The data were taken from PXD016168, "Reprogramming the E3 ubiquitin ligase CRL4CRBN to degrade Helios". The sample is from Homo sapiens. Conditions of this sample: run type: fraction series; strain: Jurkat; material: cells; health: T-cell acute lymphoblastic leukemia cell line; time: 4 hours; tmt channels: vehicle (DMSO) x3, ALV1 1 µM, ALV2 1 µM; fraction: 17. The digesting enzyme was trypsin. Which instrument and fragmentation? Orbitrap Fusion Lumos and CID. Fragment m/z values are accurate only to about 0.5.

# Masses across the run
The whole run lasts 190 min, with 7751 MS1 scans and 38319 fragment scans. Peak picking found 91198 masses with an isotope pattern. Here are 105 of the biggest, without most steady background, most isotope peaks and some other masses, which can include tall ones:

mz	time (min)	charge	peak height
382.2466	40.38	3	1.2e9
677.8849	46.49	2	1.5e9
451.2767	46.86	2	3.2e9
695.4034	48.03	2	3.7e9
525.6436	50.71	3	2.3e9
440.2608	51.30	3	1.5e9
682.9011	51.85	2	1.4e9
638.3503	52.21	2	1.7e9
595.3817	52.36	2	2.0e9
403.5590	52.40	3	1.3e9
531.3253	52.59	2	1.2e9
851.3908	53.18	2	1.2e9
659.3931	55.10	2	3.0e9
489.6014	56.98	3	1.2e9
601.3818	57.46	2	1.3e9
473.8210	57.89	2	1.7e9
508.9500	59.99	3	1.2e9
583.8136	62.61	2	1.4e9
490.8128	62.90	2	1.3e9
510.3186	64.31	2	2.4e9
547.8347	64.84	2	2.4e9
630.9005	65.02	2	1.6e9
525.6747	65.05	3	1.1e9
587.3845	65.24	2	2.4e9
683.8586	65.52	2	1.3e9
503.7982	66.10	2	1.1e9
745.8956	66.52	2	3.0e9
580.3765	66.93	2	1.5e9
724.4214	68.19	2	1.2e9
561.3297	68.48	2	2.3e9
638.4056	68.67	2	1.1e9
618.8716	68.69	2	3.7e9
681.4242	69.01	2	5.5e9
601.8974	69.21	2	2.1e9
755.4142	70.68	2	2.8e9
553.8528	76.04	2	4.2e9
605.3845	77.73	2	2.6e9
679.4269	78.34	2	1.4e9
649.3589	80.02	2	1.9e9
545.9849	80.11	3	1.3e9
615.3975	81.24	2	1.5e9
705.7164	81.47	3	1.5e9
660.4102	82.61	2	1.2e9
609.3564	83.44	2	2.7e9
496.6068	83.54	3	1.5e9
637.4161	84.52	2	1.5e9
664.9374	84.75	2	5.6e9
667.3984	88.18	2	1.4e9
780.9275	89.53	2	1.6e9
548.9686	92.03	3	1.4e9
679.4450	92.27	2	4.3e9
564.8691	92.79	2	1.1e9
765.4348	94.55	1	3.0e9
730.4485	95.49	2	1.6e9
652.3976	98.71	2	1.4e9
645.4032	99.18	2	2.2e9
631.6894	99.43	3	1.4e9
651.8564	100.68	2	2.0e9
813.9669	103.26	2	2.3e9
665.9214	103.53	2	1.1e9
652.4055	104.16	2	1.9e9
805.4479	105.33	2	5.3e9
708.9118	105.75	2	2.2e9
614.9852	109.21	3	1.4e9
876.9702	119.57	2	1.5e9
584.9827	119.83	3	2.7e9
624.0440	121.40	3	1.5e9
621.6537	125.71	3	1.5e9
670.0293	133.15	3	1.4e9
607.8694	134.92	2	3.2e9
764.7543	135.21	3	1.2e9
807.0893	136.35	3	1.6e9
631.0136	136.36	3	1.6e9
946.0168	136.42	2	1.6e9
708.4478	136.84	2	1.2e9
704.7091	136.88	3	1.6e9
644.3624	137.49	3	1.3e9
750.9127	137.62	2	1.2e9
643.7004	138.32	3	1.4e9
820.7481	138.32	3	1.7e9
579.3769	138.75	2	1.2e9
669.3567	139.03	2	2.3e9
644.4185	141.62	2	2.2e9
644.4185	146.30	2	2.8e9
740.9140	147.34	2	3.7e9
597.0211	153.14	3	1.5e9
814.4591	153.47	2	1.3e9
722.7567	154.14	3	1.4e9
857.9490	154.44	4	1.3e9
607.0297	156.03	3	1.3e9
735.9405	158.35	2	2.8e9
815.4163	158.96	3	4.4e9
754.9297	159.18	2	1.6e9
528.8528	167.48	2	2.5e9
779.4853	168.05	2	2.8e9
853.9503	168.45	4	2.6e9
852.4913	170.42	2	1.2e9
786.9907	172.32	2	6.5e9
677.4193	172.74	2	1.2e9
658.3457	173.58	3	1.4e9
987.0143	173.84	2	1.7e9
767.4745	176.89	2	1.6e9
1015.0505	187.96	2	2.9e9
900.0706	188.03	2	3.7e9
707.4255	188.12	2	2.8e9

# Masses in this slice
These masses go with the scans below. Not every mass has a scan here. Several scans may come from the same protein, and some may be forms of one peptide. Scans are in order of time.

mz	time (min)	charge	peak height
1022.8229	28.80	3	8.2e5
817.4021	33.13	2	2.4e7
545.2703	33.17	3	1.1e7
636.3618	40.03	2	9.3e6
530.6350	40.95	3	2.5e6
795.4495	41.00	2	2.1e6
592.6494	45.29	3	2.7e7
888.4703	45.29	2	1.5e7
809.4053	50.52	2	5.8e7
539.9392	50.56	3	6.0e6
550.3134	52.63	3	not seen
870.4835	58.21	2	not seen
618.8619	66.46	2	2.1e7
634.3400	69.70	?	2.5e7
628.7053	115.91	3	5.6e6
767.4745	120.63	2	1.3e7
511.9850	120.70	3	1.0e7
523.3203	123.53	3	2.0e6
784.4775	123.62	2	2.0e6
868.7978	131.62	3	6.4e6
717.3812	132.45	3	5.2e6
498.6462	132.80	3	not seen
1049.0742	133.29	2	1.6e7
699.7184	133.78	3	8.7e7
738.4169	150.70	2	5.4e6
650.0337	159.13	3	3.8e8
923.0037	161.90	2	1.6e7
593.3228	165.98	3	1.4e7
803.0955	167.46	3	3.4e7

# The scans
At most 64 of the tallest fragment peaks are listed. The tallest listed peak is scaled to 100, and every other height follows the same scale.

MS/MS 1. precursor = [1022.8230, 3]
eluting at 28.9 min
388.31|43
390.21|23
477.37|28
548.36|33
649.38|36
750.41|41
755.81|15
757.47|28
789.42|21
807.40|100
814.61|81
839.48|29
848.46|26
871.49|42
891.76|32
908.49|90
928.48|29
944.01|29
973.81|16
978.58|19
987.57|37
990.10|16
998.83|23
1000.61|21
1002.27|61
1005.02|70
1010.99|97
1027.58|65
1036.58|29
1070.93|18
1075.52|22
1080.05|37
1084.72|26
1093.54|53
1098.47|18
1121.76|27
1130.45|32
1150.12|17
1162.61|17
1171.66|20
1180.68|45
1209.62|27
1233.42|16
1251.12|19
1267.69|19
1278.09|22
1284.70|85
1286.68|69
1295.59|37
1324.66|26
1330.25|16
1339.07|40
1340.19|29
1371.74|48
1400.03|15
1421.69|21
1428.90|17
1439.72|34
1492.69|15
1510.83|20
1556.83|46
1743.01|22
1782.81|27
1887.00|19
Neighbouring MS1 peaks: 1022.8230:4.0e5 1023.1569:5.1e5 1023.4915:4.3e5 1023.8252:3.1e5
Hits: {"(+229.16)-SAPSGQNGVGSLSGQADGSSGGATGTTASGTGR": "near certain, 99%"}
Fragment annotation:
388.31|43 b2
390.21|23 y4
477.37|28 y5
548.36|33 y6
649.38|36 y7
750.41|41 y8
755.81|15 y18²⁺
757.47|28 b6
789.42|21 y9-H2O
807.40|100 y9
814.61|81 b16²⁺
839.48|29 y20-H2O²⁺
848.46|26 y20²⁺
871.49|42 b7
891.76|32 y21²⁺ or b18-H2O²⁺
908.49|90 y10
928.48|29 b8
944.01|29 b19²⁺
973.81|16 none
978.58|19 b20-H2O²⁺
987.57|37 b20²⁺
990.10|16 none
998.83|23 none
1000.61|21 none
1002.27|61 none
1005.02|70 none
1010.99|97 none
1027.58|65 b9
1036.58|29 y12
1070.93|18 none
1075.52|22 y13-H2O
1080.05|37 b23²⁺
1084.72|26 b10
1093.54|53 y13
1098.47|18 y26²⁺
1121.76|27 b24-H2O²⁺
1130.45|32 b24²⁺
1150.12|17 b25-H2O²⁺
1162.61|17 y14-H2O
1171.66|20 b11
1180.68|45 y14
1209.62|27 b26²⁺
1233.42|16 none
1251.12|19 b27-H2O²⁺
1267.69|19 y15 or b12-NH3
1278.09|22 none
1284.70|85 b12
1286.68|69 b28-H2O²⁺
1295.59|37 b28²⁺
1324.66|26 y16
1330.25|16 b29-H2O²⁺
1339.07|40 b29²⁺
1340.19|29 none
1371.74|48 b13
1400.03|15 none
1421.69|21 y17-H2O
1428.90|17 b14
1439.72|34 y17
1492.69|15 y18-H2O
1510.83|20 y18
1556.83|46 b15
1743.01|22 b17
1782.81|27 y21
1887.00|19 b19

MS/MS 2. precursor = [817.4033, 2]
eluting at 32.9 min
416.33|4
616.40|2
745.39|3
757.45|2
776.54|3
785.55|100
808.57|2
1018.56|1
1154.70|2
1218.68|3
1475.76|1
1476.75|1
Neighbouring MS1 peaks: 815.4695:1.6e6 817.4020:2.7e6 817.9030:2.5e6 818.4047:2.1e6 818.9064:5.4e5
Hits: {"(+229.16)-ADAEC(+57.02)YTAM(+15.99)K(+229.16)": "very likely, 90%"}
Fragment annotation:
416.33|4 b2
616.40|2 b4
745.39|3 none
757.45|2 none
776.54|3 b5
785.55|100 none
808.57|2 none
1018.56|1 y6
1154.70|2 none
1218.68|3 y8
1475.76|1 none
1476.75|1 none

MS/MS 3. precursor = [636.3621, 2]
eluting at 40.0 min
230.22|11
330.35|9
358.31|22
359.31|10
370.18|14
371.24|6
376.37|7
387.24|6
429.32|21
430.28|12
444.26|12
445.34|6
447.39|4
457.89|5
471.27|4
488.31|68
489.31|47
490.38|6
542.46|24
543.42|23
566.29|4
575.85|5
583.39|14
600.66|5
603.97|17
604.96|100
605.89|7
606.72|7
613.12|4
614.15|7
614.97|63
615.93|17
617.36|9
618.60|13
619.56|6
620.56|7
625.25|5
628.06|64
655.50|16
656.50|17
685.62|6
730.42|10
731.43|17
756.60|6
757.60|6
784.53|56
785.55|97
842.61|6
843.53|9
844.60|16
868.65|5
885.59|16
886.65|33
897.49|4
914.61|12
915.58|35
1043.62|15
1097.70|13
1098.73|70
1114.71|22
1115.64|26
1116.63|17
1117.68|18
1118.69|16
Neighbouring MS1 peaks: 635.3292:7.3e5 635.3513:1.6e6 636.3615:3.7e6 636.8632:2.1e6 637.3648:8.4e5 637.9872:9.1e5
Hits: {"(+229.16)-QAILETPDR": "near certain, 99%"}
Fragment annotation:
230.22|11 none
330.35|9 a1
358.31|22 b1
359.31|10 none
370.18|14 y3-NH3
371.24|6 none
376.37|7 none
387.24|6 y3
429.32|21 b2
430.28|12 none
444.26|12 none
445.34|6 none
447.39|4 none
457.89|5 y8²⁺
471.27|4 y4-NH3
488.31|68 y4
489.31|47 none
490.38|6 none
542.46|24 b3
543.42|23 none
566.29|4 none
575.85|5 none
583.39|14 none
600.66|5 none
603.97|17 none
604.96|100 none
605.89|7 none
606.72|7 none
613.12|4 none
614.15|7 none
614.97|63 none
615.93|17 none
617.36|9 y5
618.60|13 none
619.56|6 none
620.56|7 none
625.25|5 none
628.06|64 none
655.50|16 b4
656.50|17 none
685.62|6 none
730.42|10 y6
731.43|17 none
756.60|6 a5
757.60|6 none
784.53|56 b5
785.55|97 none
842.61|6 none
843.53|9 y7
844.60|16 none
868.65|5 b6-NH3
885.59|16 b6
886.65|33 none
897.49|4 y8-NH3
914.61|12 y8
915.58|35 none
1043.62|15 none
1097.70|13 b8
1098.73|70 none
1114.71|22 none
1115.64|26 none
1116.63|17 none
1117.68|18 none
1118.69|16 none

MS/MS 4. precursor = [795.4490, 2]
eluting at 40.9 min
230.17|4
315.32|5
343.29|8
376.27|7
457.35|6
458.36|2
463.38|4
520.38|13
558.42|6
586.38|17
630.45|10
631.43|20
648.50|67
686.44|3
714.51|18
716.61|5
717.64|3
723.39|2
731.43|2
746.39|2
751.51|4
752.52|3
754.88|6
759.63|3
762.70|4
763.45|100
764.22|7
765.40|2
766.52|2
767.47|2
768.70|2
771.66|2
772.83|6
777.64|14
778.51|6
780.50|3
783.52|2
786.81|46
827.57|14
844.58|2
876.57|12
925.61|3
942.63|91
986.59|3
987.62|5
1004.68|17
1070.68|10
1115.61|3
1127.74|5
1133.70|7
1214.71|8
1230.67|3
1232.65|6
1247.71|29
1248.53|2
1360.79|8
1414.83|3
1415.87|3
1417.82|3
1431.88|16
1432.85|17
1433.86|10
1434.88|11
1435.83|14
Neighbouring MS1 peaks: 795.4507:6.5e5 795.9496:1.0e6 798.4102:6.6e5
Hits: {"(+229.16)-INEQIDQGSK(+229.16)": "near certain, 99%"}
Fragment annotation:
230.17|4 none
315.32|5 a1
343.29|8 b1
376.27|7 y1
457.35|6 b2
458.36|2 b2 iso1
463.38|4 y2
520.38|13 y3
558.42|6 a3
586.38|17 b3
630.45|10 y4-H2O
631.43|20 y4-NH3
648.50|67 y4
686.44|3 a4
714.51|18 b4
716.61|5 none
717.64|3 none
723.39|2 none
731.43|2 none
746.39|2 y5-NH3
751.51|4 none
752.52|3 none
754.88|6 none
759.63|3 none
762.70|4 none
763.45|100 y5
764.22|7 none
765.40|2 none
766.52|2 none
767.47|2 none
768.70|2 none
771.66|2 none
772.83|6 none
777.64|14 none
778.51|6 none
780.50|3 none
783.52|2 none
786.81|46 precursor-H2O²⁺
827.57|14 b5
844.58|2 none
876.57|12 y6
925.61|3 b6-NH3
942.63|91 b6
986.59|3 y7-H2O
987.62|5 y7-NH3
1004.68|17 y7
1070.68|10 b7
1115.61|3 y8-H2O
1127.74|5 b8
1133.70|7 y8
1214.71|8 b9
1230.67|3 y9-NH3
1232.65|6 none
1247.71|29 y9
1248.53|2 y9 iso1
1360.79|8 none
1414.83|3 none
1415.87|3 none
1417.82|3 none
1431.88|16 none
1432.85|17 none
1433.86|10 none
1434.88|11 none
1435.83|14 none

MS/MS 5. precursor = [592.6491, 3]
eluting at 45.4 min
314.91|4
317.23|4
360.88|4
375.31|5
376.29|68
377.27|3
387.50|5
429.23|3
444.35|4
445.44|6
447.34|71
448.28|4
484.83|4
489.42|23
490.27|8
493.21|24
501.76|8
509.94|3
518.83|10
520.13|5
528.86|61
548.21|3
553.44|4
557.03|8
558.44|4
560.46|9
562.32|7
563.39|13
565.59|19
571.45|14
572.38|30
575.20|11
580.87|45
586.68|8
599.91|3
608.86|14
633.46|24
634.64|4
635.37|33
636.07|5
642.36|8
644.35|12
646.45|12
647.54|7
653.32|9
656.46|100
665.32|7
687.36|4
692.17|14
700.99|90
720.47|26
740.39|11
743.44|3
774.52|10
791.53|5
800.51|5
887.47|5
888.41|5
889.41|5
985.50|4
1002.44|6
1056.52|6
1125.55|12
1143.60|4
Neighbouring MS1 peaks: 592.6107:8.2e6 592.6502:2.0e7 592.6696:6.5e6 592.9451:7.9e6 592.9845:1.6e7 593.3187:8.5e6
Hits: {"(+229.16)-GTPEENQASWAK(+229.16)": "near certain, 99%"}
Fragment annotation:
314.91|4 none
317.23|4 none
360.88|4 none
375.31|5 none
376.29|68 y1
377.27|3 y1 iso1
387.50|5 none
429.23|3 none
444.35|4 none
445.44|6 none
447.34|71 y2
448.28|4 y2 iso1
484.83|4 none
489.42|23 none
490.27|8 none
493.21|24 b7²⁺
501.76|8 none
509.94|3 none
518.83|10 none
520.13|5 none
528.86|61 b8²⁺
548.21|3 none
553.44|4 none
557.03|8 none
558.44|4 none
560.46|9 none
562.32|7 none
563.39|13 b9-H2O²⁺
565.59|19 none
571.45|14 none
572.38|30 b9²⁺
575.20|11 none
580.87|45 none
586.68|8 none
599.91|3 none
608.86|14 none
633.46|24 y3
634.64|4 y3 iso1
635.37|33 none
636.07|5 none
642.36|8 none
644.35|12 none
646.45|12 y9²⁺
647.54|7 none
653.32|9 none
656.46|100 b10-H2O²⁺
665.32|7 b10²⁺
687.36|4 none
692.17|14 b11-H2O²⁺
700.99|90 b11²⁺
720.47|26 y4
740.39|11 none
743.44|3 b5
774.52|10 y5-NH3
791.53|5 y5
800.51|5 none
887.47|5 none
888.41|5 none
889.41|5 none
985.50|4 b7
1002.44|6 none
1056.52|6 b8
1125.55|12 b9-H2O
1143.60|4 b9

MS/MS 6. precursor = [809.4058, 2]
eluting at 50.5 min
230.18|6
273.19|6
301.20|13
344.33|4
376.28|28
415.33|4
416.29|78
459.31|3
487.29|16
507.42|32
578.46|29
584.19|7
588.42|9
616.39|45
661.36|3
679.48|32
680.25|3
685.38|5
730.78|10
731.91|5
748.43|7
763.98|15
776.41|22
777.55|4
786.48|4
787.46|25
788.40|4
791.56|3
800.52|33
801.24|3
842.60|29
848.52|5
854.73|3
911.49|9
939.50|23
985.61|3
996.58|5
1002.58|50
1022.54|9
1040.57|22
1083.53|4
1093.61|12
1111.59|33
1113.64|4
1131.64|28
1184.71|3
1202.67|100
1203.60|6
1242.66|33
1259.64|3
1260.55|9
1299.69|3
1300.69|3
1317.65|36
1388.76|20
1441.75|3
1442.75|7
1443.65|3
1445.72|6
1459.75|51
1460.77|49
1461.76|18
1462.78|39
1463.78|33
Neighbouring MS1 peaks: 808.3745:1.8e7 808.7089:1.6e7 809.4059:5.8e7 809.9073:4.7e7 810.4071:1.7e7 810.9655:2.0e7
Compared with scan 2, this peptide measures about 15.99 Da lighter. Shared peaks include scan 2's b2, b4 and b5. Moved by the same mass: that scan's y6 to 1002.58, y8 to 1202.67.
Hits: {"(+229.16)-ADAEC(+57.02)YTAMK(+229.16)": "near certain, 99%"}
Fragment annotation:
230.18|6 none
273.19|6 a1
301.20|13 b1
344.33|4 none
376.28|28 y1
415.33|4 none
416.29|78 b2
459.31|3 a3
487.29|16 b3
507.42|32 y2
578.46|29 y3
584.19|7 none
588.42|9 a4
616.39|45 b4
661.36|3 none
679.48|32 y4
680.25|3 none
685.38|5 none
730.78|10 none
731.91|5 none
748.43|7 a5
763.98|15 none
776.41|22 b5
777.55|4 b5 iso1
786.48|4 none
787.46|25 none
788.40|4 none
791.56|3 none
800.52|33 precursor-H2O²⁺
801.24|3 none
842.60|29 y5
848.52|5 none
854.73|3 none
911.49|9 a6
939.50|23 b6
985.61|3 y6-NH3
996.58|5 none
1002.58|50 y6
1022.54|9 b7-H2O
1040.57|22 b7
1083.53|4 a8
1093.61|12 b8-H2O
1111.59|33 b8
1113.64|4 y7-H2O
1131.64|28 y7
1184.71|3 y8-H2O
1202.67|100 y8
1203.60|6 y8 iso1
1242.66|33 b9
1259.64|3 none
1260.55|9 none
1299.69|3 y9-H2O
1300.69|3 none
1317.65|36 y9
1388.76|20 none
1441.75|3 none
1442.75|7 none
1443.65|3 none
1445.72|6 none
1459.75|51 none
1460.77|49 none
1461.76|18 none
1462.78|39 none
1463.78|33 none

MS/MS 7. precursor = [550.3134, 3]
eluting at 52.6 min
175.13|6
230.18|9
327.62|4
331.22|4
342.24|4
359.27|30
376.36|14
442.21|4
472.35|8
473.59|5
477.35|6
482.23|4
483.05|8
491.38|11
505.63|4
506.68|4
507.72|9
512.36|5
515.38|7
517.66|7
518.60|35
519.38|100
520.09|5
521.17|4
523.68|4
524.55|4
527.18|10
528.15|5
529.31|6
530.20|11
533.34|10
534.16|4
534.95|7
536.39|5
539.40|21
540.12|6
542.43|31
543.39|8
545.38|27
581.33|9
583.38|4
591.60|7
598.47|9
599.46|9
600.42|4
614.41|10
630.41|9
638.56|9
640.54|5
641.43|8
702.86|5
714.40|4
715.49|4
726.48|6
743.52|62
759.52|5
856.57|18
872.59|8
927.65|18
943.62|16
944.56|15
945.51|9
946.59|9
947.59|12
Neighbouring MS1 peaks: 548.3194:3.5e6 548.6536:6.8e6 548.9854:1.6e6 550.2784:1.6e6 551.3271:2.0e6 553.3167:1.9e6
Hits: unidentified

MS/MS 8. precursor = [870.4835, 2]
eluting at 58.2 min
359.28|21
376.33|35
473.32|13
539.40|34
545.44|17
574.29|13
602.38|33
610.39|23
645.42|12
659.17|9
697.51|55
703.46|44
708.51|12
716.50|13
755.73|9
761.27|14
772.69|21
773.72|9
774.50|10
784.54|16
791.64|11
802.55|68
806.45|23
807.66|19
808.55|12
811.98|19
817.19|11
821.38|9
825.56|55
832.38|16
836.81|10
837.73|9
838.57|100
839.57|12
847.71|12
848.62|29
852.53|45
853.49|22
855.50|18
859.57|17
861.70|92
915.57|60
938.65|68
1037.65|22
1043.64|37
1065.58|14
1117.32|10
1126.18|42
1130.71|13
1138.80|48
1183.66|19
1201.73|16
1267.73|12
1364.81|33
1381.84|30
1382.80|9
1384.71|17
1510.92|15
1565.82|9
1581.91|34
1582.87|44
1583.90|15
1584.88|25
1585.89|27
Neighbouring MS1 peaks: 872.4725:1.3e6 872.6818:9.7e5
Hits: {"(+229.16)-ENETVIQSAYK(+229.16)": "near certain, 99%"}
Fragment annotation:
359.28|21 b1
376.33|35 y1
473.32|13 b2
539.40|34 y2
545.44|17 none
574.29|13 a3
602.38|33 b3
610.39|23 y3
645.42|12 none
659.17|9 none
697.51|55 y4
703.46|44 b4
708.51|12 none
716.50|13 none
755.73|9 none
761.27|14 none
772.69|21 none
773.72|9 none
774.50|10 a5
784.54|16 b5-H2O
791.64|11 none
802.55|68 b5
806.45|23 none
807.66|19 none
808.55|12 none
811.98|19 none
817.19|11 none
821.38|9 none
825.56|55 y5
832.38|16 none
836.81|10 none
837.73|9 none
838.57|100 none
839.57|12 none
847.71|12 none
848.62|29 none
852.53|45 none
853.49|22 none
855.50|18 none
859.57|17 none
861.70|92 precursor-H2O²⁺
915.57|60 b6
938.65|68 y6
1037.65|22 y7
1043.64|37 b7
1065.58|14 none
1117.32|10 none
1126.18|42 none
1130.71|13 b8
1138.80|48 y8
1183.66|19 b9-H2O
1201.73|16 b9
1267.73|12 y9
1364.81|33 b10
1381.84|30 y10
1382.80|9 y10 iso1
1384.71|17 none
1510.92|15 none
1565.82|9 none
1581.91|34 none
1582.87|44 none
1583.90|15 none
1584.88|25 none
1585.89|27 none

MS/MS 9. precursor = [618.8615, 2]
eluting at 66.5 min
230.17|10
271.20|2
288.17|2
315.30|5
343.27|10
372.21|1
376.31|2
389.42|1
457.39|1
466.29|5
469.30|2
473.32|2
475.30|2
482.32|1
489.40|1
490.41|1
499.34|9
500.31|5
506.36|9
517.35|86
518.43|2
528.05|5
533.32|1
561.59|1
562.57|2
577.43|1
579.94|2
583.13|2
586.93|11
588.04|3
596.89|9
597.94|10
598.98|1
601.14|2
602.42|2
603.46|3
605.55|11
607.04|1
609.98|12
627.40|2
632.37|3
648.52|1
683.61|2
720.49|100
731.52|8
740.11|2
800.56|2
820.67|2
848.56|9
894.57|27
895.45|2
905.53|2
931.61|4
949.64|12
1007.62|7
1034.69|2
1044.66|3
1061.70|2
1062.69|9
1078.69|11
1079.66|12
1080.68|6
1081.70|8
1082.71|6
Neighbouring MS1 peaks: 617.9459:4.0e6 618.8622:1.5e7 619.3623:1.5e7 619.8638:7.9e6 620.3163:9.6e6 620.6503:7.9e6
Hits: {"(+229.16)-LYVDQTLR": "near certain, 99%"}
Fragment annotation:
230.17|10 none
271.20|2 none
288.17|2 none
315.30|5 a1
343.27|10 b1
372.21|1 none
376.31|2 none
389.42|1 none
457.39|1 none
466.29|5 none
469.30|2 none
473.32|2 none
475.30|2 none
482.32|1 none
489.40|1 none
490.41|1 none
499.34|9 y4-H2O
500.31|5 none
506.36|9 b2
517.35|86 y4
518.43|2 y4 iso1
528.05|5 none
533.32|1 none
561.59|1 none
562.57|2 none
577.43|1 none
579.94|2 none
583.13|2 none
586.93|11 none
588.04|3 none
596.89|9 none
597.94|10 none
598.98|1 none
601.14|2 none
602.42|2 none
603.46|3 none
605.55|11 b3
607.04|1 none
609.98|12 precursor-H2O²⁺
627.40|2 none
632.37|3 y5
648.52|1 none
683.61|2 none
720.49|100 b4
731.52|8 y6
740.11|2 none
800.56|2 none
820.67|2 none
848.56|9 b5
894.57|27 y7
895.45|2 y7 iso1
905.53|2 none
931.61|4 b6-H2O
949.64|12 b6
1007.62|7 none
1034.69|2 none
1044.66|3 b7-H2O
1061.70|2 none
1062.69|9 b7
1078.69|11 none
1079.66|12 none
1080.68|6 none
1081.70|8 none
1082.71|6 none

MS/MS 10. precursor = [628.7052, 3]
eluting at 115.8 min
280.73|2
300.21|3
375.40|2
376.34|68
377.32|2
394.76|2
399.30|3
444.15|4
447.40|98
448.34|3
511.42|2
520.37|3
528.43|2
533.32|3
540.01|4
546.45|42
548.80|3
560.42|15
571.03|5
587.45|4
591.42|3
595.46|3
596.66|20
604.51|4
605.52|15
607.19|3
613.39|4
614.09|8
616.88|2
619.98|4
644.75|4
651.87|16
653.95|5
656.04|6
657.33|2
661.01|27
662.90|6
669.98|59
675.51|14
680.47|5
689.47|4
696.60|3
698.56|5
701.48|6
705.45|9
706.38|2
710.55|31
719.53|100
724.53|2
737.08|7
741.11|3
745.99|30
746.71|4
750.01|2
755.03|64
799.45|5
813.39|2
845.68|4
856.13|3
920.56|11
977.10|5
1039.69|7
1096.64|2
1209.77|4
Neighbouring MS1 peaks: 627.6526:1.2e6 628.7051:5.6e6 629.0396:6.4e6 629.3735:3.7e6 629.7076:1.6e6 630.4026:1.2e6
Hits: {"TVVSHSLTTLGLEVAK(+229.16)": "near certain, 99%"}
Fragment annotation:
280.73|2 none
300.21|3 b3
375.40|2 none
376.34|68 y1
377.32|2 y1 iso1
394.76|2 none
399.30|3 none
444.15|4 none
447.40|98 y2
448.34|3 y2 iso1
511.42|2 none
520.37|3 b10²⁺
528.43|2 y3-H2O
533.32|3 none
540.01|4 none
546.45|42 y3
548.80|3 none
560.42|15 none
571.03|5 none
587.45|4 none
591.42|3 none
595.46|3 none
596.66|20 b12-H2O²⁺
604.51|4 none
605.52|15 b12²⁺
607.19|3 none
613.39|4 none
614.09|8 none
616.88|2 none
619.98|4 none
644.75|4 none
651.87|16 none
653.95|5 none
656.04|6 none
657.33|2 none
661.01|27 b13-H2O²⁺
662.90|6 none
669.98|59 b13²⁺
675.51|14 y4
680.47|5 none
689.47|4 none
696.60|3 none
698.56|5 none
701.48|6 none
705.45|9 none
706.38|2 none
710.55|31 b14-H2O²⁺
719.53|100 b14²⁺
724.53|2 b7
737.08|7 none
741.11|3 none
745.99|30 b15-H2O²⁺
746.71|4 none
750.01|2 none
755.03|64 b15²⁺
799.45|5 none
813.39|2 none
845.68|4 y6
856.13|3 none
920.56|11 none
977.10|5 none
1039.69|7 b10
1096.64|2 b11
1209.77|4 b12

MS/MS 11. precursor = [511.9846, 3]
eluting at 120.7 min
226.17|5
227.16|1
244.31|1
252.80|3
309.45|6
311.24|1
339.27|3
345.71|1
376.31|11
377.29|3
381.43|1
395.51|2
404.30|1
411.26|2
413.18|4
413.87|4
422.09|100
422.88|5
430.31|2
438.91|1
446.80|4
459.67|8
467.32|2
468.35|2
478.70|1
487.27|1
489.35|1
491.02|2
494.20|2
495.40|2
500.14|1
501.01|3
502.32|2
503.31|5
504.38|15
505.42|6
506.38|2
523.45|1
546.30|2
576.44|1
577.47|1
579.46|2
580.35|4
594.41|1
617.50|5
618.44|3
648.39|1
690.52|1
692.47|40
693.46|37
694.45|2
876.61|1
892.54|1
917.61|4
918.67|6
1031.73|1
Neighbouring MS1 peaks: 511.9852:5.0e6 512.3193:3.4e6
Hits: {"(+229.16)-YSVIPQIQK(+229.16)": "very likely, 90%"}
Fragment annotation:
226.17|5 none
227.16|1 none
244.31|1 none
252.80|3 y2²⁺
309.45|6 y3²⁺
311.24|1 none
339.27|3 none
345.71|1 none
376.31|11 y1
377.29|3 y1 iso1
381.43|1 none
395.51|2 none
404.30|1 none
411.26|2 none
413.18|4 none
413.87|4 none
422.09|100 y5²⁺
422.88|5 none
430.31|2 none
438.91|1 none
446.80|4 none
459.67|8 none
467.32|2 none
468.35|2 none
478.70|1 none
487.27|1 none
489.35|1 none
491.02|2 none
494.20|2 none
495.40|2 none
500.14|1 none
501.01|3 none
502.32|2 none
503.31|5 none
504.38|15 y2
505.42|6 y2 iso1
506.38|2 none
523.45|1 none
546.30|2 none
576.44|1 none
577.47|1 none
579.46|2 b3
580.35|4 none
594.41|1 none
617.50|5 y3
618.44|3 none
648.39|1 none
690.52|1 none
692.47|40 b4
693.46|37 none
694.45|2 none
876.61|1 none
892.54|1 none
917.61|4 b6
918.67|6 none
1031.73|1 none

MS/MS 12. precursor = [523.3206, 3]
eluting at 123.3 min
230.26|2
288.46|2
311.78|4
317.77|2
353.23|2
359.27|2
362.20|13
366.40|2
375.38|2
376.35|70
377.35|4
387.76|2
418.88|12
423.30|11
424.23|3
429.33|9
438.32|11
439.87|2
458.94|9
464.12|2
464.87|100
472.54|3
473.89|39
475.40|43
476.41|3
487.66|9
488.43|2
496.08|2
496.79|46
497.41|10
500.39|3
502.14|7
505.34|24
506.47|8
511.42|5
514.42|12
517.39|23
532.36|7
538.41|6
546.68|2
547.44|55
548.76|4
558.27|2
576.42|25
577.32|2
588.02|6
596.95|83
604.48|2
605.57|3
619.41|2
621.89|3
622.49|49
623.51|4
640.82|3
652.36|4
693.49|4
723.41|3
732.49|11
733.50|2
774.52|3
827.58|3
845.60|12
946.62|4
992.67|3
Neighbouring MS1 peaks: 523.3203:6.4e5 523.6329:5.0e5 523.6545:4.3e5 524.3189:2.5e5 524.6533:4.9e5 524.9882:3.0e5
Hits: {"(+229.16)-TITSAATAFVK(+229.16)": "very likely, 95%"}
Fragment annotation:
230.26|2 none
288.46|2 none
311.78|4 y3²⁺
317.77|2 none
353.23|2 none
359.27|2 y1-NH3
362.20|13 none
366.40|2 none
375.38|2 none
376.35|70 y1
377.35|4 y1 iso1
387.76|2 none
418.88|12 none
423.30|11 none
424.23|3 none
429.33|9 b7-H2O²⁺
438.32|11 b7²⁺
439.87|2 none
458.94|9 none
464.12|2 none
464.87|100 b8-H2O²⁺
472.54|3 none
473.89|39 b8²⁺
475.40|43 y2
476.41|3 y2 iso1
487.66|9 none
488.43|2 none
496.08|2 none
496.79|46 none
497.41|10 none
500.39|3 none
502.14|7 none
505.34|24 none
506.47|8 none
511.42|5 none
514.42|12 none
517.39|23 none
532.36|7 none
538.41|6 none
546.68|2 none
547.44|55 b9²⁺
548.76|4 none
558.27|2 none
576.42|25 none
577.32|2 none
588.02|6 none
596.95|83 b10²⁺
604.48|2 none
605.57|3 none
619.41|2 y10²⁺
621.89|3 none
622.49|49 y3
623.51|4 y3 iso1
640.82|3 none
652.36|4 none
693.49|4 y4
723.41|3 none
732.49|11 none
733.50|2 none
774.52|3 b6
827.58|3 none
845.60|12 none
946.62|4 b8
992.67|3 none

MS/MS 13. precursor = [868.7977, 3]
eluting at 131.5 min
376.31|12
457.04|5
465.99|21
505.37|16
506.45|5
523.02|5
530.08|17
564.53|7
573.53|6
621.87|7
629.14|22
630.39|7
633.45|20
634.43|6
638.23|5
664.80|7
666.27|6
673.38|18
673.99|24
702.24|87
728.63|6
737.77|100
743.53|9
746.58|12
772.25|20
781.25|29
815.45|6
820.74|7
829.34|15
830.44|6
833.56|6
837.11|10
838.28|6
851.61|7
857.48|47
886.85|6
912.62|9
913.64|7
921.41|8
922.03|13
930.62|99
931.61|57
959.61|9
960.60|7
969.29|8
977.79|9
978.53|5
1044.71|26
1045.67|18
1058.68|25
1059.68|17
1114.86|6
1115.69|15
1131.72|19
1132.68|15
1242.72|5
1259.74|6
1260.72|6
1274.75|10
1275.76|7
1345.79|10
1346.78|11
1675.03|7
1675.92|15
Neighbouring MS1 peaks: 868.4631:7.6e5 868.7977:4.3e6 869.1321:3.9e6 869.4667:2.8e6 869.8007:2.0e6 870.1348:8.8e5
Hits: {"(+229.16)-IEASLSEVSEAGASNPSLQEK(+229.16)": "near certain, 99%"}
Fragment annotation:
376.31|12 y1
457.04|5 none
465.99|21 y6²⁺
505.37|16 y2
506.45|5 y2 iso1
523.02|5 y7²⁺
530.08|17 b8²⁺
564.53|7 none
573.53|6 none
621.87|7 none
629.14|22 b10-H2O²⁺
630.39|7 none
633.45|20 y3
634.43|6 y3 iso1
638.23|5 none
664.80|7 none
666.27|6 none
673.38|18 b11²⁺
673.99|24 none
702.24|87 b12²⁺
728.63|6 none
737.77|100 b13²⁺
743.53|9 b5
746.58|12 y4
772.25|20 b14-H2O²⁺
781.25|29 b14²⁺
815.45|6 none
820.74|7 none
829.34|15 none
830.44|6 none
833.56|6 y5
837.11|10 none
838.28|6 none
851.61|7 none
857.48|47 none
886.85|6 none
912.62|9 y6-H2O
913.64|7 none
921.41|8 none
922.03|13 none
930.62|99 y6
931.61|57 none
959.61|9 b7
960.60|7 b7 iso1
969.29|8 none
977.79|9 b18-H2O²⁺
978.53|5 none
1044.71|26 y7
1045.67|18 y7 iso1
1058.68|25 b8
1059.68|17 b8 iso1
1114.86|6 none
1115.69|15 none
1131.72|19 y8
1132.68|15 y8 iso1
1242.72|5 y10-NH3
1259.74|6 y10
1260.72|6 none
1274.75|10 b10
1275.76|7 b10 iso1
1345.79|10 b11
1346.78|11 b11 iso1
1675.03|7 b15
1675.92|15 none

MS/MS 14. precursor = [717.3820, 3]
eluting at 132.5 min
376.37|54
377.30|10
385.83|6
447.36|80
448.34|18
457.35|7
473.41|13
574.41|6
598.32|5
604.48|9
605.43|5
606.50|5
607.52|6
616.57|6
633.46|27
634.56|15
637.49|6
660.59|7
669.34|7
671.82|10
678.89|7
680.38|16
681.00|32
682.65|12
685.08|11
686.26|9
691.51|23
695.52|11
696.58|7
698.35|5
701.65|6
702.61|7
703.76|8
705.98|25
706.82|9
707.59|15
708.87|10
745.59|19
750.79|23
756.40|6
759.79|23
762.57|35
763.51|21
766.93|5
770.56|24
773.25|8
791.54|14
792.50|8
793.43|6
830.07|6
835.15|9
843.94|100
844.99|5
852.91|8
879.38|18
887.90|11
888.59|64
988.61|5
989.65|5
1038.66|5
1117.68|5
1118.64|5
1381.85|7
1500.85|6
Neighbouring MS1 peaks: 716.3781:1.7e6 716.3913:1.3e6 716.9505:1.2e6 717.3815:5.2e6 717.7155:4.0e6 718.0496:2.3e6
Against scan 5, the neutral mass is about 374.20 Da heavier. Recurring here: that scan's y1, y2, y3 and y5. Shifted by that mass, divided by the ion's charge: that scan's b5 to 1117.68 (b8 here), b7²⁺ to 680.38 (b10²⁺ here), b9²⁺ to 759.79 (b12²⁺ here), b11²⁺ to 887.90 (b14²⁺ here).
Hits: {"(+229.16)-NIFGTPEENQASWAK(+229.16)": "near certain, 99%"}
Fragment annotation:
376.37|54 y1
377.30|10 y1 iso1
385.83|6 none
447.36|80 y2
448.34|18 y2 iso1
457.35|7 b2
473.41|13 none
574.41|6 none
598.32|5 none
604.48|9 b3
605.43|5 none
606.50|5 none
607.52|6 b9-H2O²⁺
616.57|6 none
633.46|27 y3
634.56|15 y3 iso1
637.49|6 y9-H2O²⁺
660.59|7 none
669.34|7 none
671.82|10 none
678.89|7 none
680.38|16 b10²⁺
681.00|32 none
682.65|12 none
685.08|11 none
686.26|9 none
691.51|23 none
695.52|11 none
696.58|7 none
698.35|5 none
701.65|6 none
702.61|7 none
703.76|8 none
705.98|25 none
706.82|9 none
707.59|15 none
708.87|10 none
745.59|19 y11²⁺
750.79|23 none
756.40|6 none
759.79|23 b12²⁺
762.57|35 b5
763.51|21 b5 iso1
766.93|5 none
770.56|24 none
773.25|8 none
791.54|14 y5
792.50|8 y5 iso1
793.43|6 none
830.07|6 none
835.15|9 none
843.94|100 none
844.99|5 none
852.91|8 none
879.38|18 none
887.90|11 b14²⁺
888.59|64 none
988.61|5 b7
989.65|5 none
1038.66|5 none
1117.68|5 b8
1118.64|5 none
1381.85|7 none
1500.85|6 b12-NH3

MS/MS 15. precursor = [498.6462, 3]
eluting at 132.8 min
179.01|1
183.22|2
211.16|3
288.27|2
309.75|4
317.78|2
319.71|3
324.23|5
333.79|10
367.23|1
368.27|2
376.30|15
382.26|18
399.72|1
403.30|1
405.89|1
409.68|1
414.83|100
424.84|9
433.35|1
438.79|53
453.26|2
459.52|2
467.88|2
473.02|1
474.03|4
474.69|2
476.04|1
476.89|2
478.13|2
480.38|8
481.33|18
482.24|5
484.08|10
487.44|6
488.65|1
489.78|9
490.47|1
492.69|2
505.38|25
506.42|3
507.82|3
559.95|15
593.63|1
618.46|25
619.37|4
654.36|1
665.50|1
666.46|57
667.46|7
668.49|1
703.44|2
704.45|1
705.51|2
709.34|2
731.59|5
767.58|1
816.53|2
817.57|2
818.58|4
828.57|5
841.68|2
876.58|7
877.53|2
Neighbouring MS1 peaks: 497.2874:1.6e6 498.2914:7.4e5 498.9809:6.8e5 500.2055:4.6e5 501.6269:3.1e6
Hits: {"(+229.16)-HLWPLIEK(+229.16)": "near certain, 99%"}
Fragment annotation:
179.01|1 none
183.22|2 none
211.16|3 none
288.27|2 none
309.75|4 y3²⁺
317.78|2 none
319.71|3 none
324.23|5 none
333.79|10 b3²⁺
367.23|1 none
368.27|2 none
376.30|15 y1
382.26|18 b4²⁺
399.72|1 none
403.30|1 none
405.89|1 none
409.68|1 none
414.83|100 y5²⁺
424.84|9 none
433.35|1 none
438.79|53 b5²⁺
453.26|2 none
459.52|2 none
467.88|2 none
473.02|1 none
474.03|4 none
474.69|2 none
476.04|1 none
476.89|2 none
478.13|2 none
480.38|8 b2
481.33|18 none
482.24|5 none
484.08|10 none
487.44|6 y2-H2O
488.65|1 none
489.78|9 none
490.47|1 none
492.69|2 none
505.38|25 y2
506.42|3 y2 iso1
507.82|3 y6²⁺
559.95|15 b7²⁺
593.63|1 none
618.46|25 y3
619.37|4 y3 iso1
654.36|1 none
665.50|1 none
666.46|57 b3
667.46|7 b3 iso1
668.49|1 none
703.44|2 none
704.45|1 none
705.51|2 none
709.34|2 none
731.59|5 y4
767.58|1 none
816.53|2 none
817.57|2 none
818.58|4 none
828.57|5 y5
841.68|2 none
876.58|7 b5
877.53|2 b5 iso1

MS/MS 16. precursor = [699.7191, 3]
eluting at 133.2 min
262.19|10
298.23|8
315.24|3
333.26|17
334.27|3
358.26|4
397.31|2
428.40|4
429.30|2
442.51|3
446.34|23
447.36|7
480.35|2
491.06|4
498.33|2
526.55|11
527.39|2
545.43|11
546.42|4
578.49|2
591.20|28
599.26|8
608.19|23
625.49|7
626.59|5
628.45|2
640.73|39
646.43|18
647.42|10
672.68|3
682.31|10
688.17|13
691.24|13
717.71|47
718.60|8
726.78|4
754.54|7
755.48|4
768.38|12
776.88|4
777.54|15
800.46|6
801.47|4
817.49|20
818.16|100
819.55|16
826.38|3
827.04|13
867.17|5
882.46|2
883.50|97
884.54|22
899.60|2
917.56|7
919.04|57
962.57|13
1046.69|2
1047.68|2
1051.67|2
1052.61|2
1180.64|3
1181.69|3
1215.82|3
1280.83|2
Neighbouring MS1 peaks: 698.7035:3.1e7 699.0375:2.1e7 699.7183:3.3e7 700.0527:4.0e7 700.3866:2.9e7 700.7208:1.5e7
Hits: {"(+229.16)-QPAVEEPAEVTATVLASR": "near certain, 99%"}
Fragment annotation:
262.19|10 y2
298.23|8 none
315.24|3 y3-H2O
333.26|17 y3
334.27|3 none
358.26|4 b1
397.31|2 none
428.40|4 y4-H2O
429.30|2 y4-H2O iso1
442.51|3 none
446.34|23 y4
447.36|7 y4 iso1
480.35|2 none
491.06|4 none
498.33|2 a3
526.55|11 b8²⁺ or b3
527.39|2 none
545.43|11 y5
546.42|4 y5 iso1
578.49|2 none
591.20|28 b9²⁺
599.26|8 none
608.19|23 y12²⁺
625.49|7 b4
626.59|5 none
628.45|2 none
640.73|39 b10²⁺
646.43|18 y6
647.42|10 y6 iso1
672.68|3 y13²⁺
682.31|10 none
688.17|13 none
691.24|13 b11²⁺
717.71|47 b12-H2O²⁺ or y7
718.60|8 none
726.78|4 none
754.54|7 b5
755.48|4 b5 iso1
768.38|12 none
776.88|4 b13²⁺
777.54|15 none
800.46|6 y8-H2O
801.47|4 none
817.49|20 b14-H2O²⁺
818.16|100 none
819.55|16 none
826.38|3 none
827.04|13 none
867.17|5 none
882.46|2 none
883.50|97 b6
884.54|22 b6 iso1
899.60|2 none
917.56|7 y9
919.04|57 none
962.57|13 none
1046.69|2 y10
1047.68|2 none
1051.67|2 b8
1052.61|2 b8 iso1
1180.64|3 b9
1181.69|3 none
1215.82|3 none
1280.83|2 none

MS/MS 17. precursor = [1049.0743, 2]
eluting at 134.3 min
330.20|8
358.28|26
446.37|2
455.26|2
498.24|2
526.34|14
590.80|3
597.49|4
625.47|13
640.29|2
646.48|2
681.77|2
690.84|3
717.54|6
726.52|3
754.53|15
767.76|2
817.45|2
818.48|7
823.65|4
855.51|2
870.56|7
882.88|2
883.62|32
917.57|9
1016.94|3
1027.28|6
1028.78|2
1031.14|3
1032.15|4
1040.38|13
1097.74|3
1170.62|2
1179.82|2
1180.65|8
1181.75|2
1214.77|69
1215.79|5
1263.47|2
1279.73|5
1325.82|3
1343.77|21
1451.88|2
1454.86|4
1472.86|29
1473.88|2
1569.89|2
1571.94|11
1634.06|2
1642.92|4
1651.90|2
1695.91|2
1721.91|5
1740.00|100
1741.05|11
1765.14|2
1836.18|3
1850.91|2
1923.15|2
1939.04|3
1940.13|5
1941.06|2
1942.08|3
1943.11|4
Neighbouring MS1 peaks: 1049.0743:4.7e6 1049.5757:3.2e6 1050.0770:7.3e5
Same neutral mass as scan 16, in a different charge state. The peaks in common include scan 16's b1, b4, b5, b6, b9, y4, y6 and y9.
Hits: {"(+229.16)-QPAVEEPAEVTATVLASR": "near certain, 99%"}
Fragment annotation:
330.20|8 a1
358.28|26 b1
446.37|2 y4
455.26|2 b2
498.24|2 none
526.34|14 b3
590.80|3 none
597.49|4 a4
625.47|13 b4
640.29|2 none
646.48|2 y6
681.77|2 none
690.84|3 none
717.54|6 y7
726.52|3 a5
754.53|15 b5
767.76|2 none
817.45|2 none
818.48|7 y8
823.65|4 none
855.51|2 a6
870.56|7 y17²⁺
882.88|2 none
883.62|32 b6
917.57|9 y9
1016.94|3 none
1027.28|6 none
1028.78|2 none
1031.14|3 none
1032.15|4 none
1040.38|13 precursor-H2O²⁺
1097.74|3 none
1170.62|2 none
1179.82|2 none
1180.65|8 b9
1181.75|2 b9 iso1
1214.77|69 y12
1215.79|5 y12 iso1
1263.47|2 none
1279.73|5 b10
1325.82|3 y13-H2O
1343.77|21 y13
1451.88|2 b12
1454.86|4 y14-H2O
1472.86|29 y14
1473.88|2 y14 iso1
1569.89|2 none
1571.94|11 y15
1634.06|2 b14-H2O
1642.92|4 y16
1651.90|2 b14
1695.91|2 none
1721.91|5 y17-H2O
1740.00|100 y17
1741.05|11 y17 iso1
1765.14|2 none
1836.18|3 b16
1850.91|2 none
1923.15|2 b17
1939.04|3 none
1940.13|5 none
1941.06|2 none
1942.08|3 none
1943.11|4 none

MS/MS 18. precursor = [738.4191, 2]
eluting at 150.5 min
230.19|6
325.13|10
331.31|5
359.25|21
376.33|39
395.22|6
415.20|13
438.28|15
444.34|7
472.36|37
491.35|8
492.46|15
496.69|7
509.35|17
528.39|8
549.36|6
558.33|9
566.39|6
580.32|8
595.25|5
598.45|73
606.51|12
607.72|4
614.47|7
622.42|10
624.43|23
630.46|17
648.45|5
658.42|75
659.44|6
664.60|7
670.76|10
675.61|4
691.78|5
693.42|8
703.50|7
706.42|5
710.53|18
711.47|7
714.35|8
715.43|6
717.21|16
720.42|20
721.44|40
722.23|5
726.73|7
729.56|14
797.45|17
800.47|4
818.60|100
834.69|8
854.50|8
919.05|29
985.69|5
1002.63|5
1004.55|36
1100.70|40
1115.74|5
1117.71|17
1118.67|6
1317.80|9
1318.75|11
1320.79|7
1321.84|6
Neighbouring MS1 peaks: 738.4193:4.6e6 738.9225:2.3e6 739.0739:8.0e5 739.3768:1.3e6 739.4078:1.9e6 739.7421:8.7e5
Hits: {"(+229.16)-ELWPVMDK(+229.16)": "near certain, 99%"}
Fragment annotation:
230.19|6 none
325.13|10 none
331.31|5 a1
359.25|21 b1
376.33|39 y1
395.22|6 none
415.20|13 none
438.28|15 none
444.34|7 a2
472.36|37 b2
491.35|8 y2
492.46|15 none
496.69|7 none
509.35|17 none
528.39|8 none
549.36|6 none
558.33|9 none
566.39|6 none
580.32|8 none
595.25|5 none
598.45|73 none
606.51|12 none
607.72|4 none
614.47|7 none
622.42|10 y3
624.43|23 none
630.46|17 a3
648.45|5 none
658.42|75 b3
659.44|6 b3 iso1
664.60|7 none
670.76|10 none
675.61|4 none
691.78|5 none
693.42|8 none
703.50|7 y4-H2O
706.42|5 none
710.53|18 none
711.47|7 none
714.35|8 none
715.43|6 none
717.21|16 none
720.42|20 none
721.44|40 y4
722.23|5 none
726.73|7 none
729.56|14 precursor-H2O²⁺
797.45|17 none
800.47|4 y5-H2O
818.60|100 y5
834.69|8 none
854.50|8 b5
919.05|29 none
985.69|5 b6
1002.63|5 none
1004.55|36 y6
1100.70|40 b7
1115.74|5 none
1117.71|17 y7
1118.67|6 y7 iso1
1317.80|9 none
1318.75|11 none
1320.79|7 none
1321.84|6 none

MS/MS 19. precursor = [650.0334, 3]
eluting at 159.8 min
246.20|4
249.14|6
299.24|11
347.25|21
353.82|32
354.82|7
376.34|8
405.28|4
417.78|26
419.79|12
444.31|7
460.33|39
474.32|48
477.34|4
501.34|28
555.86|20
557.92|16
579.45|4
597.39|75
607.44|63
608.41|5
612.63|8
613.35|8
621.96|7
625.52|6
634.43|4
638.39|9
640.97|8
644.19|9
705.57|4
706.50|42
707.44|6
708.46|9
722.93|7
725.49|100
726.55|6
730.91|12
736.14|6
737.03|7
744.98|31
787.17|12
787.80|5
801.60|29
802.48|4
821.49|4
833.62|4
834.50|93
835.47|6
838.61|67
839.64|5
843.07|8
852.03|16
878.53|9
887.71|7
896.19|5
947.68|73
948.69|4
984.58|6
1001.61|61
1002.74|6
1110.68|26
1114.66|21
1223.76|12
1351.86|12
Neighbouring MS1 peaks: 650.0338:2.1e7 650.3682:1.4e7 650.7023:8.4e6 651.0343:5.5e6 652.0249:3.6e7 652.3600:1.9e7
Hits: {"(+229.16)-DVYVQLYLQHLTAR": "near certain, 99%"}
Fragment annotation:
246.20|4 y2
249.14|6 none
299.24|11 y5²⁺
347.25|21 y3
353.82|32 b4²⁺
354.82|7 none
376.34|8 none
405.28|4 none
417.78|26 b5²⁺
419.79|12 y7²⁺
444.31|7 b2
460.33|39 y4
474.32|48 b6²⁺
477.34|4 none
501.34|28 y8²⁺
555.86|20 b7²⁺
557.92|16 y9²⁺
579.45|4 none
597.39|75 y5
607.44|63 b3
608.41|5 b3 iso1
612.63|8 b8²⁺
613.35|8 none
621.96|7 y10²⁺
625.52|6 none
634.43|4 none
638.39|9 none
640.97|8 none
644.19|9 precursor-H2O³⁺
705.57|4 none
706.50|42 b4
707.44|6 none
708.46|9 y6-NH3
722.93|7 none
725.49|100 y6
726.55|6 y6 iso1
730.91|12 none
736.14|6 b10-H2O²⁺
737.03|7 none
744.98|31 b10²⁺
787.17|12 none
787.80|5 none
801.60|29 b11²⁺
802.48|4 none
821.49|4 y7-NH3
833.62|4 none
834.50|93 b5
835.47|6 b5 iso1
838.61|67 y7
839.64|5 y7 iso1
843.07|8 b12-H2O²⁺
852.03|16 b12²⁺
878.53|9 b13-H2O²⁺
887.71|7 b13²⁺
896.19|5 none
947.68|73 b6
948.69|4 b6 iso1
984.58|6 y8-NH3
1001.61|61 y8
1002.74|6 y8 iso1
1110.68|26 b7
1114.66|21 y9
1223.76|12 b8
1351.86|12 b9

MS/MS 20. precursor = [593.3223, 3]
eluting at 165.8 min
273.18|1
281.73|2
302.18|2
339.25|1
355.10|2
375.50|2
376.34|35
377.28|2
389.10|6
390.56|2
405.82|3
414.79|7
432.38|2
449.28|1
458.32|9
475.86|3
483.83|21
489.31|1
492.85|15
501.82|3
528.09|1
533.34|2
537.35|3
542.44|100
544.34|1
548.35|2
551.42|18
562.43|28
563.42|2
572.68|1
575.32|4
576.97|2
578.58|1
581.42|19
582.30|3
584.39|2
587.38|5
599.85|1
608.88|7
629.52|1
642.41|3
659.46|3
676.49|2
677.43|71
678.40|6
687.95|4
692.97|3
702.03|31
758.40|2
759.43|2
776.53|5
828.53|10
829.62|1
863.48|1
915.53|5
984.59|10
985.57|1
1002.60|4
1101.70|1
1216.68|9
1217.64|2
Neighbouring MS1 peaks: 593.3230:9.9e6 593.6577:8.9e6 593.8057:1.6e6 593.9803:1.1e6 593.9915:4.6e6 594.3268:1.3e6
Hits: {"(+229.16)-DLPSWSSVDWK(+229.16)": "near certain, 99%"}
Fragment annotation:
273.18|1 none
281.73|2 none
302.18|2 none
339.25|1 none
355.10|2 none
375.50|2 none
376.34|35 y1
377.28|2 y1 iso1
389.10|6 none
390.56|2 none
405.82|3 b5-H2O²⁺
414.79|7 b5²⁺
432.38|2 none
449.28|1 none
458.32|9 b2 or b6²⁺
475.86|3 y6²⁺
483.83|21 none
489.31|1 none
492.85|15 b7-H2O²⁺
501.82|3 b7²⁺
528.09|1 none
533.34|2 none
537.35|3 b3-H2O
542.44|100 b8-H2O²⁺
544.34|1 none
548.35|2 none
551.42|18 b8²⁺
562.43|28 y2
563.42|2 y2 iso1
572.68|1 none
575.32|4 none
576.97|2 none
578.58|1 none
581.42|19 none
582.30|3 none
584.39|2 none
587.38|5 precursor-H2O³⁺
599.85|1 none
608.88|7 b9²⁺
629.52|1 none
642.41|3 b4
659.46|3 y3-H2O
676.49|2 none
677.43|71 y3
678.40|6 y3 iso1
687.95|4 none
692.97|3 b10-H2O²⁺
702.03|31 b10²⁺
758.40|2 none
759.43|2 y4-NH3
776.53|5 y4
828.53|10 b5
829.62|1 b5 iso1
863.48|1 none
915.53|5 b6
984.59|10 b7-H2O
985.57|1 b7-H2O iso1
1002.60|4 b7
1101.70|1 none
1216.68|9 b9
1217.64|2 b9 iso1

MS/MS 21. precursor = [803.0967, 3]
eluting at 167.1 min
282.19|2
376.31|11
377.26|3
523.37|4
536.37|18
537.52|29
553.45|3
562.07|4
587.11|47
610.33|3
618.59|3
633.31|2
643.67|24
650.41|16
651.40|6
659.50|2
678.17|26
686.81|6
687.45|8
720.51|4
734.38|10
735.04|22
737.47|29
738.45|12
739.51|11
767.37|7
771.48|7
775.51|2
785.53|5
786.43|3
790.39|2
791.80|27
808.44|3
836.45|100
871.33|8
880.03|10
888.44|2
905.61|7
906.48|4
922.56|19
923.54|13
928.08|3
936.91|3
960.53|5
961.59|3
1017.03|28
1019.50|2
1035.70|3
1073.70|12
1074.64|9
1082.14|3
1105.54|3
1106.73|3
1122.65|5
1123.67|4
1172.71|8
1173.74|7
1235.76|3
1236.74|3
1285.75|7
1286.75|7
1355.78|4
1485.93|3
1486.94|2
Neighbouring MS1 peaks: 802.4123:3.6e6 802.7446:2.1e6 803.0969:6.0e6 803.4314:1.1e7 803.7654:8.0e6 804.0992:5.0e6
Hits: {"(+229.16)-VLEDC(+57.02)NIVLSLNASNC(+57.02)K(+229.16)": "near certain, 99%"}
Fragment annotation:
282.19|2 none
376.31|11 y1
377.26|3 y1 iso1
523.37|4 none
536.37|18 y2
537.52|29 b7²⁺
553.45|3 none
562.07|4 y8²⁺
587.11|47 b8²⁺
610.33|3 none
618.59|3 y9²⁺
633.31|2 none
643.67|24 b9²⁺
650.41|16 y3
651.40|6 y3 iso1
659.50|2 none
678.17|26 b10-H2O²⁺
686.81|6 none
687.45|8 none
720.51|4 y4-NH3
734.38|10 b11-H2O²⁺
735.04|22 none
737.47|29 y4
738.45|12 y4 iso1
739.51|11 none
767.37|7 none
771.48|7 none
775.51|2 none
785.53|5 none
786.43|3 none
790.39|2 y5-H2O
791.80|27 none
808.44|3 y5
836.45|100 b13²⁺
871.33|8 none
880.03|10 none
888.44|2 none
905.61|7 none
906.48|4 none
922.56|19 y6
923.54|13 y6 iso1
928.08|3 none
936.91|3 none
960.53|5 b6
961.59|3 b6 iso1
1017.03|28 none
1019.50|2 none
1035.70|3 y7
1073.70|12 b7
1074.64|9 b7 iso1
1082.14|3 none
1105.54|3 none
1106.73|3 none
1122.65|5 y8
1123.67|4 y8 iso1
1172.71|8 b8
1173.74|7 b8 iso1
1235.76|3 y9
1236.74|3 none
1285.75|7 b9
1286.75|7 b9 iso1
1355.78|4 b10-NH3
1485.93|3 b11
1486.94|2 b11 iso1

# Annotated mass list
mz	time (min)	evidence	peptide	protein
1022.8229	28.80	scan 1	(+229.16)-SAPSGQNGVGSLSGQADGSSGGATGTTASGTGR	FOXP4
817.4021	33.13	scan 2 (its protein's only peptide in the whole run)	(+229.16)-ADAEC(+57.02)YTAM(+15.99)K(+229.16)	ERLIN2 (rests on one peptide)
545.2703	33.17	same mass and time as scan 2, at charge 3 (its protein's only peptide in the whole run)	(+229.16)-ADAEC(+57.02)YTAM(+15.99)K(+229.16)	ERLIN2 (rests on one peptide)
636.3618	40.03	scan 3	(+229.16)-QAILETPDR	FOXP4
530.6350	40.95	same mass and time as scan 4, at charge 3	(+229.16)-INEQIDQGSK(+229.16)	MACF1
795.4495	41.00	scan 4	(+229.16)-INEQIDQGSK(+229.16)	MACF1
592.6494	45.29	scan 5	(+229.16)-GTPEENQASWAK(+229.16)	JPT1
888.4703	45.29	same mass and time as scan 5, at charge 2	(+229.16)-GTPEENQASWAK(+229.16)	JPT1
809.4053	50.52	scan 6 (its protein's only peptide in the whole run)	(+229.16)-ADAEC(+57.02)YTAMK(+229.16)	ERLIN2 (rests on one peptide)
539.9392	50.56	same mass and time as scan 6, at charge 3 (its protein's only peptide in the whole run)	(+229.16)-ADAEC(+57.02)YTAMK(+229.16)	ERLIN2 (rests on one peptide)
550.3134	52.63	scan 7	unlabelled	-
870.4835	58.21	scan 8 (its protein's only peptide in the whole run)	(+229.16)-ENETVIQSAYK(+229.16)	DDX60L (rests on one peptide)
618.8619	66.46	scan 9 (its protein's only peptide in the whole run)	(+229.16)-LYVDQTLR	BBS1 (rests on one peptide)
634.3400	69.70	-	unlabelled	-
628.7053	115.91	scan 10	TVVSHSLTTLGLEVAK(+229.16)	TMPO
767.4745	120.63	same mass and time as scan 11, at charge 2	(+229.16)-YSVIPQIQK(+229.16)	FBXO4
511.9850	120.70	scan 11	(+229.16)-YSVIPQIQK(+229.16)	FBXO4
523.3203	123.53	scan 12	(+229.16)-TITSAATAFVK(+229.16)	ICE1
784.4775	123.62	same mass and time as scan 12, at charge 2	(+229.16)-TITSAATAFVK(+229.16)	ICE1
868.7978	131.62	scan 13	(+229.16)-IEASLSEVSEAGASNPSLQEK(+229.16)	MACF1
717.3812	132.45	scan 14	(+229.16)-NIFGTPEENQASWAK(+229.16)	JPT1
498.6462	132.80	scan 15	(+229.16)-HLWPLIEK(+229.16)	IAH1
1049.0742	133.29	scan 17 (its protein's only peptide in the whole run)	(+229.16)-QPAVEEPAEVTATVLASR	ICAM3 (rests on one peptide)
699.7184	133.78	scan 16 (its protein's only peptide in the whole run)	(+229.16)-QPAVEEPAEVTATVLASR	ICAM3 (rests on one peptide)
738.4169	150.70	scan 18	(+229.16)-ELWPVMDK(+229.16)	ICE1
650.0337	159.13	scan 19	(+229.16)-DVYVQLYLQHLTAR	TMPO
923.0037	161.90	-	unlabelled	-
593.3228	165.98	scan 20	(+229.16)-DLPSWSSVDWK(+229.16)	FBXO4
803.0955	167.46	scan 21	(+229.16)-VLEDC(+57.02)NIVLSLNASNC(+57.02)K(+229.16)	ZC3H7A

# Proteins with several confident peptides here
- Scans 1 and 3: 2 peptides of Forkhead box protein P4 (FOXP4, Q8IVH2). These scans cover residues 12-44 and 478-486 of its 680 residues.
- Scans 4 and 13: 2 peptides of Microtubule-actin cross-linking factor 1, isoforms 6/7 (MACF1, O94854). These scans cover residues 44-53 and 148-168 of its 3515 residues.
- Scans 5 and 14: 2 peptides of Jupiter microtubule associated homolog 1 (JPT1, Q9UK76). These scans cover residues 50-64 of its 154 residues.
- Scans 10 and 19: 2 peptides of Lamina-associated polypeptide 2, isoform alpha (TMPO, P42166). These scans cover residues 35-48 and 463-478 of its 694 residues.
- Scans 11 and 20: 2 peptides of F-box only protein 4 (FBXO4, Q9UKT5). These scans cover residues 106-116 and 273-281 of its 387 residues.
- Scans 12 and 18: 2 peptides of Little elongation complex subunit 1 (ICE1, Q9Y2F5). These scans cover residues 1798-1808 and 2140-2147 of its 2266 residues.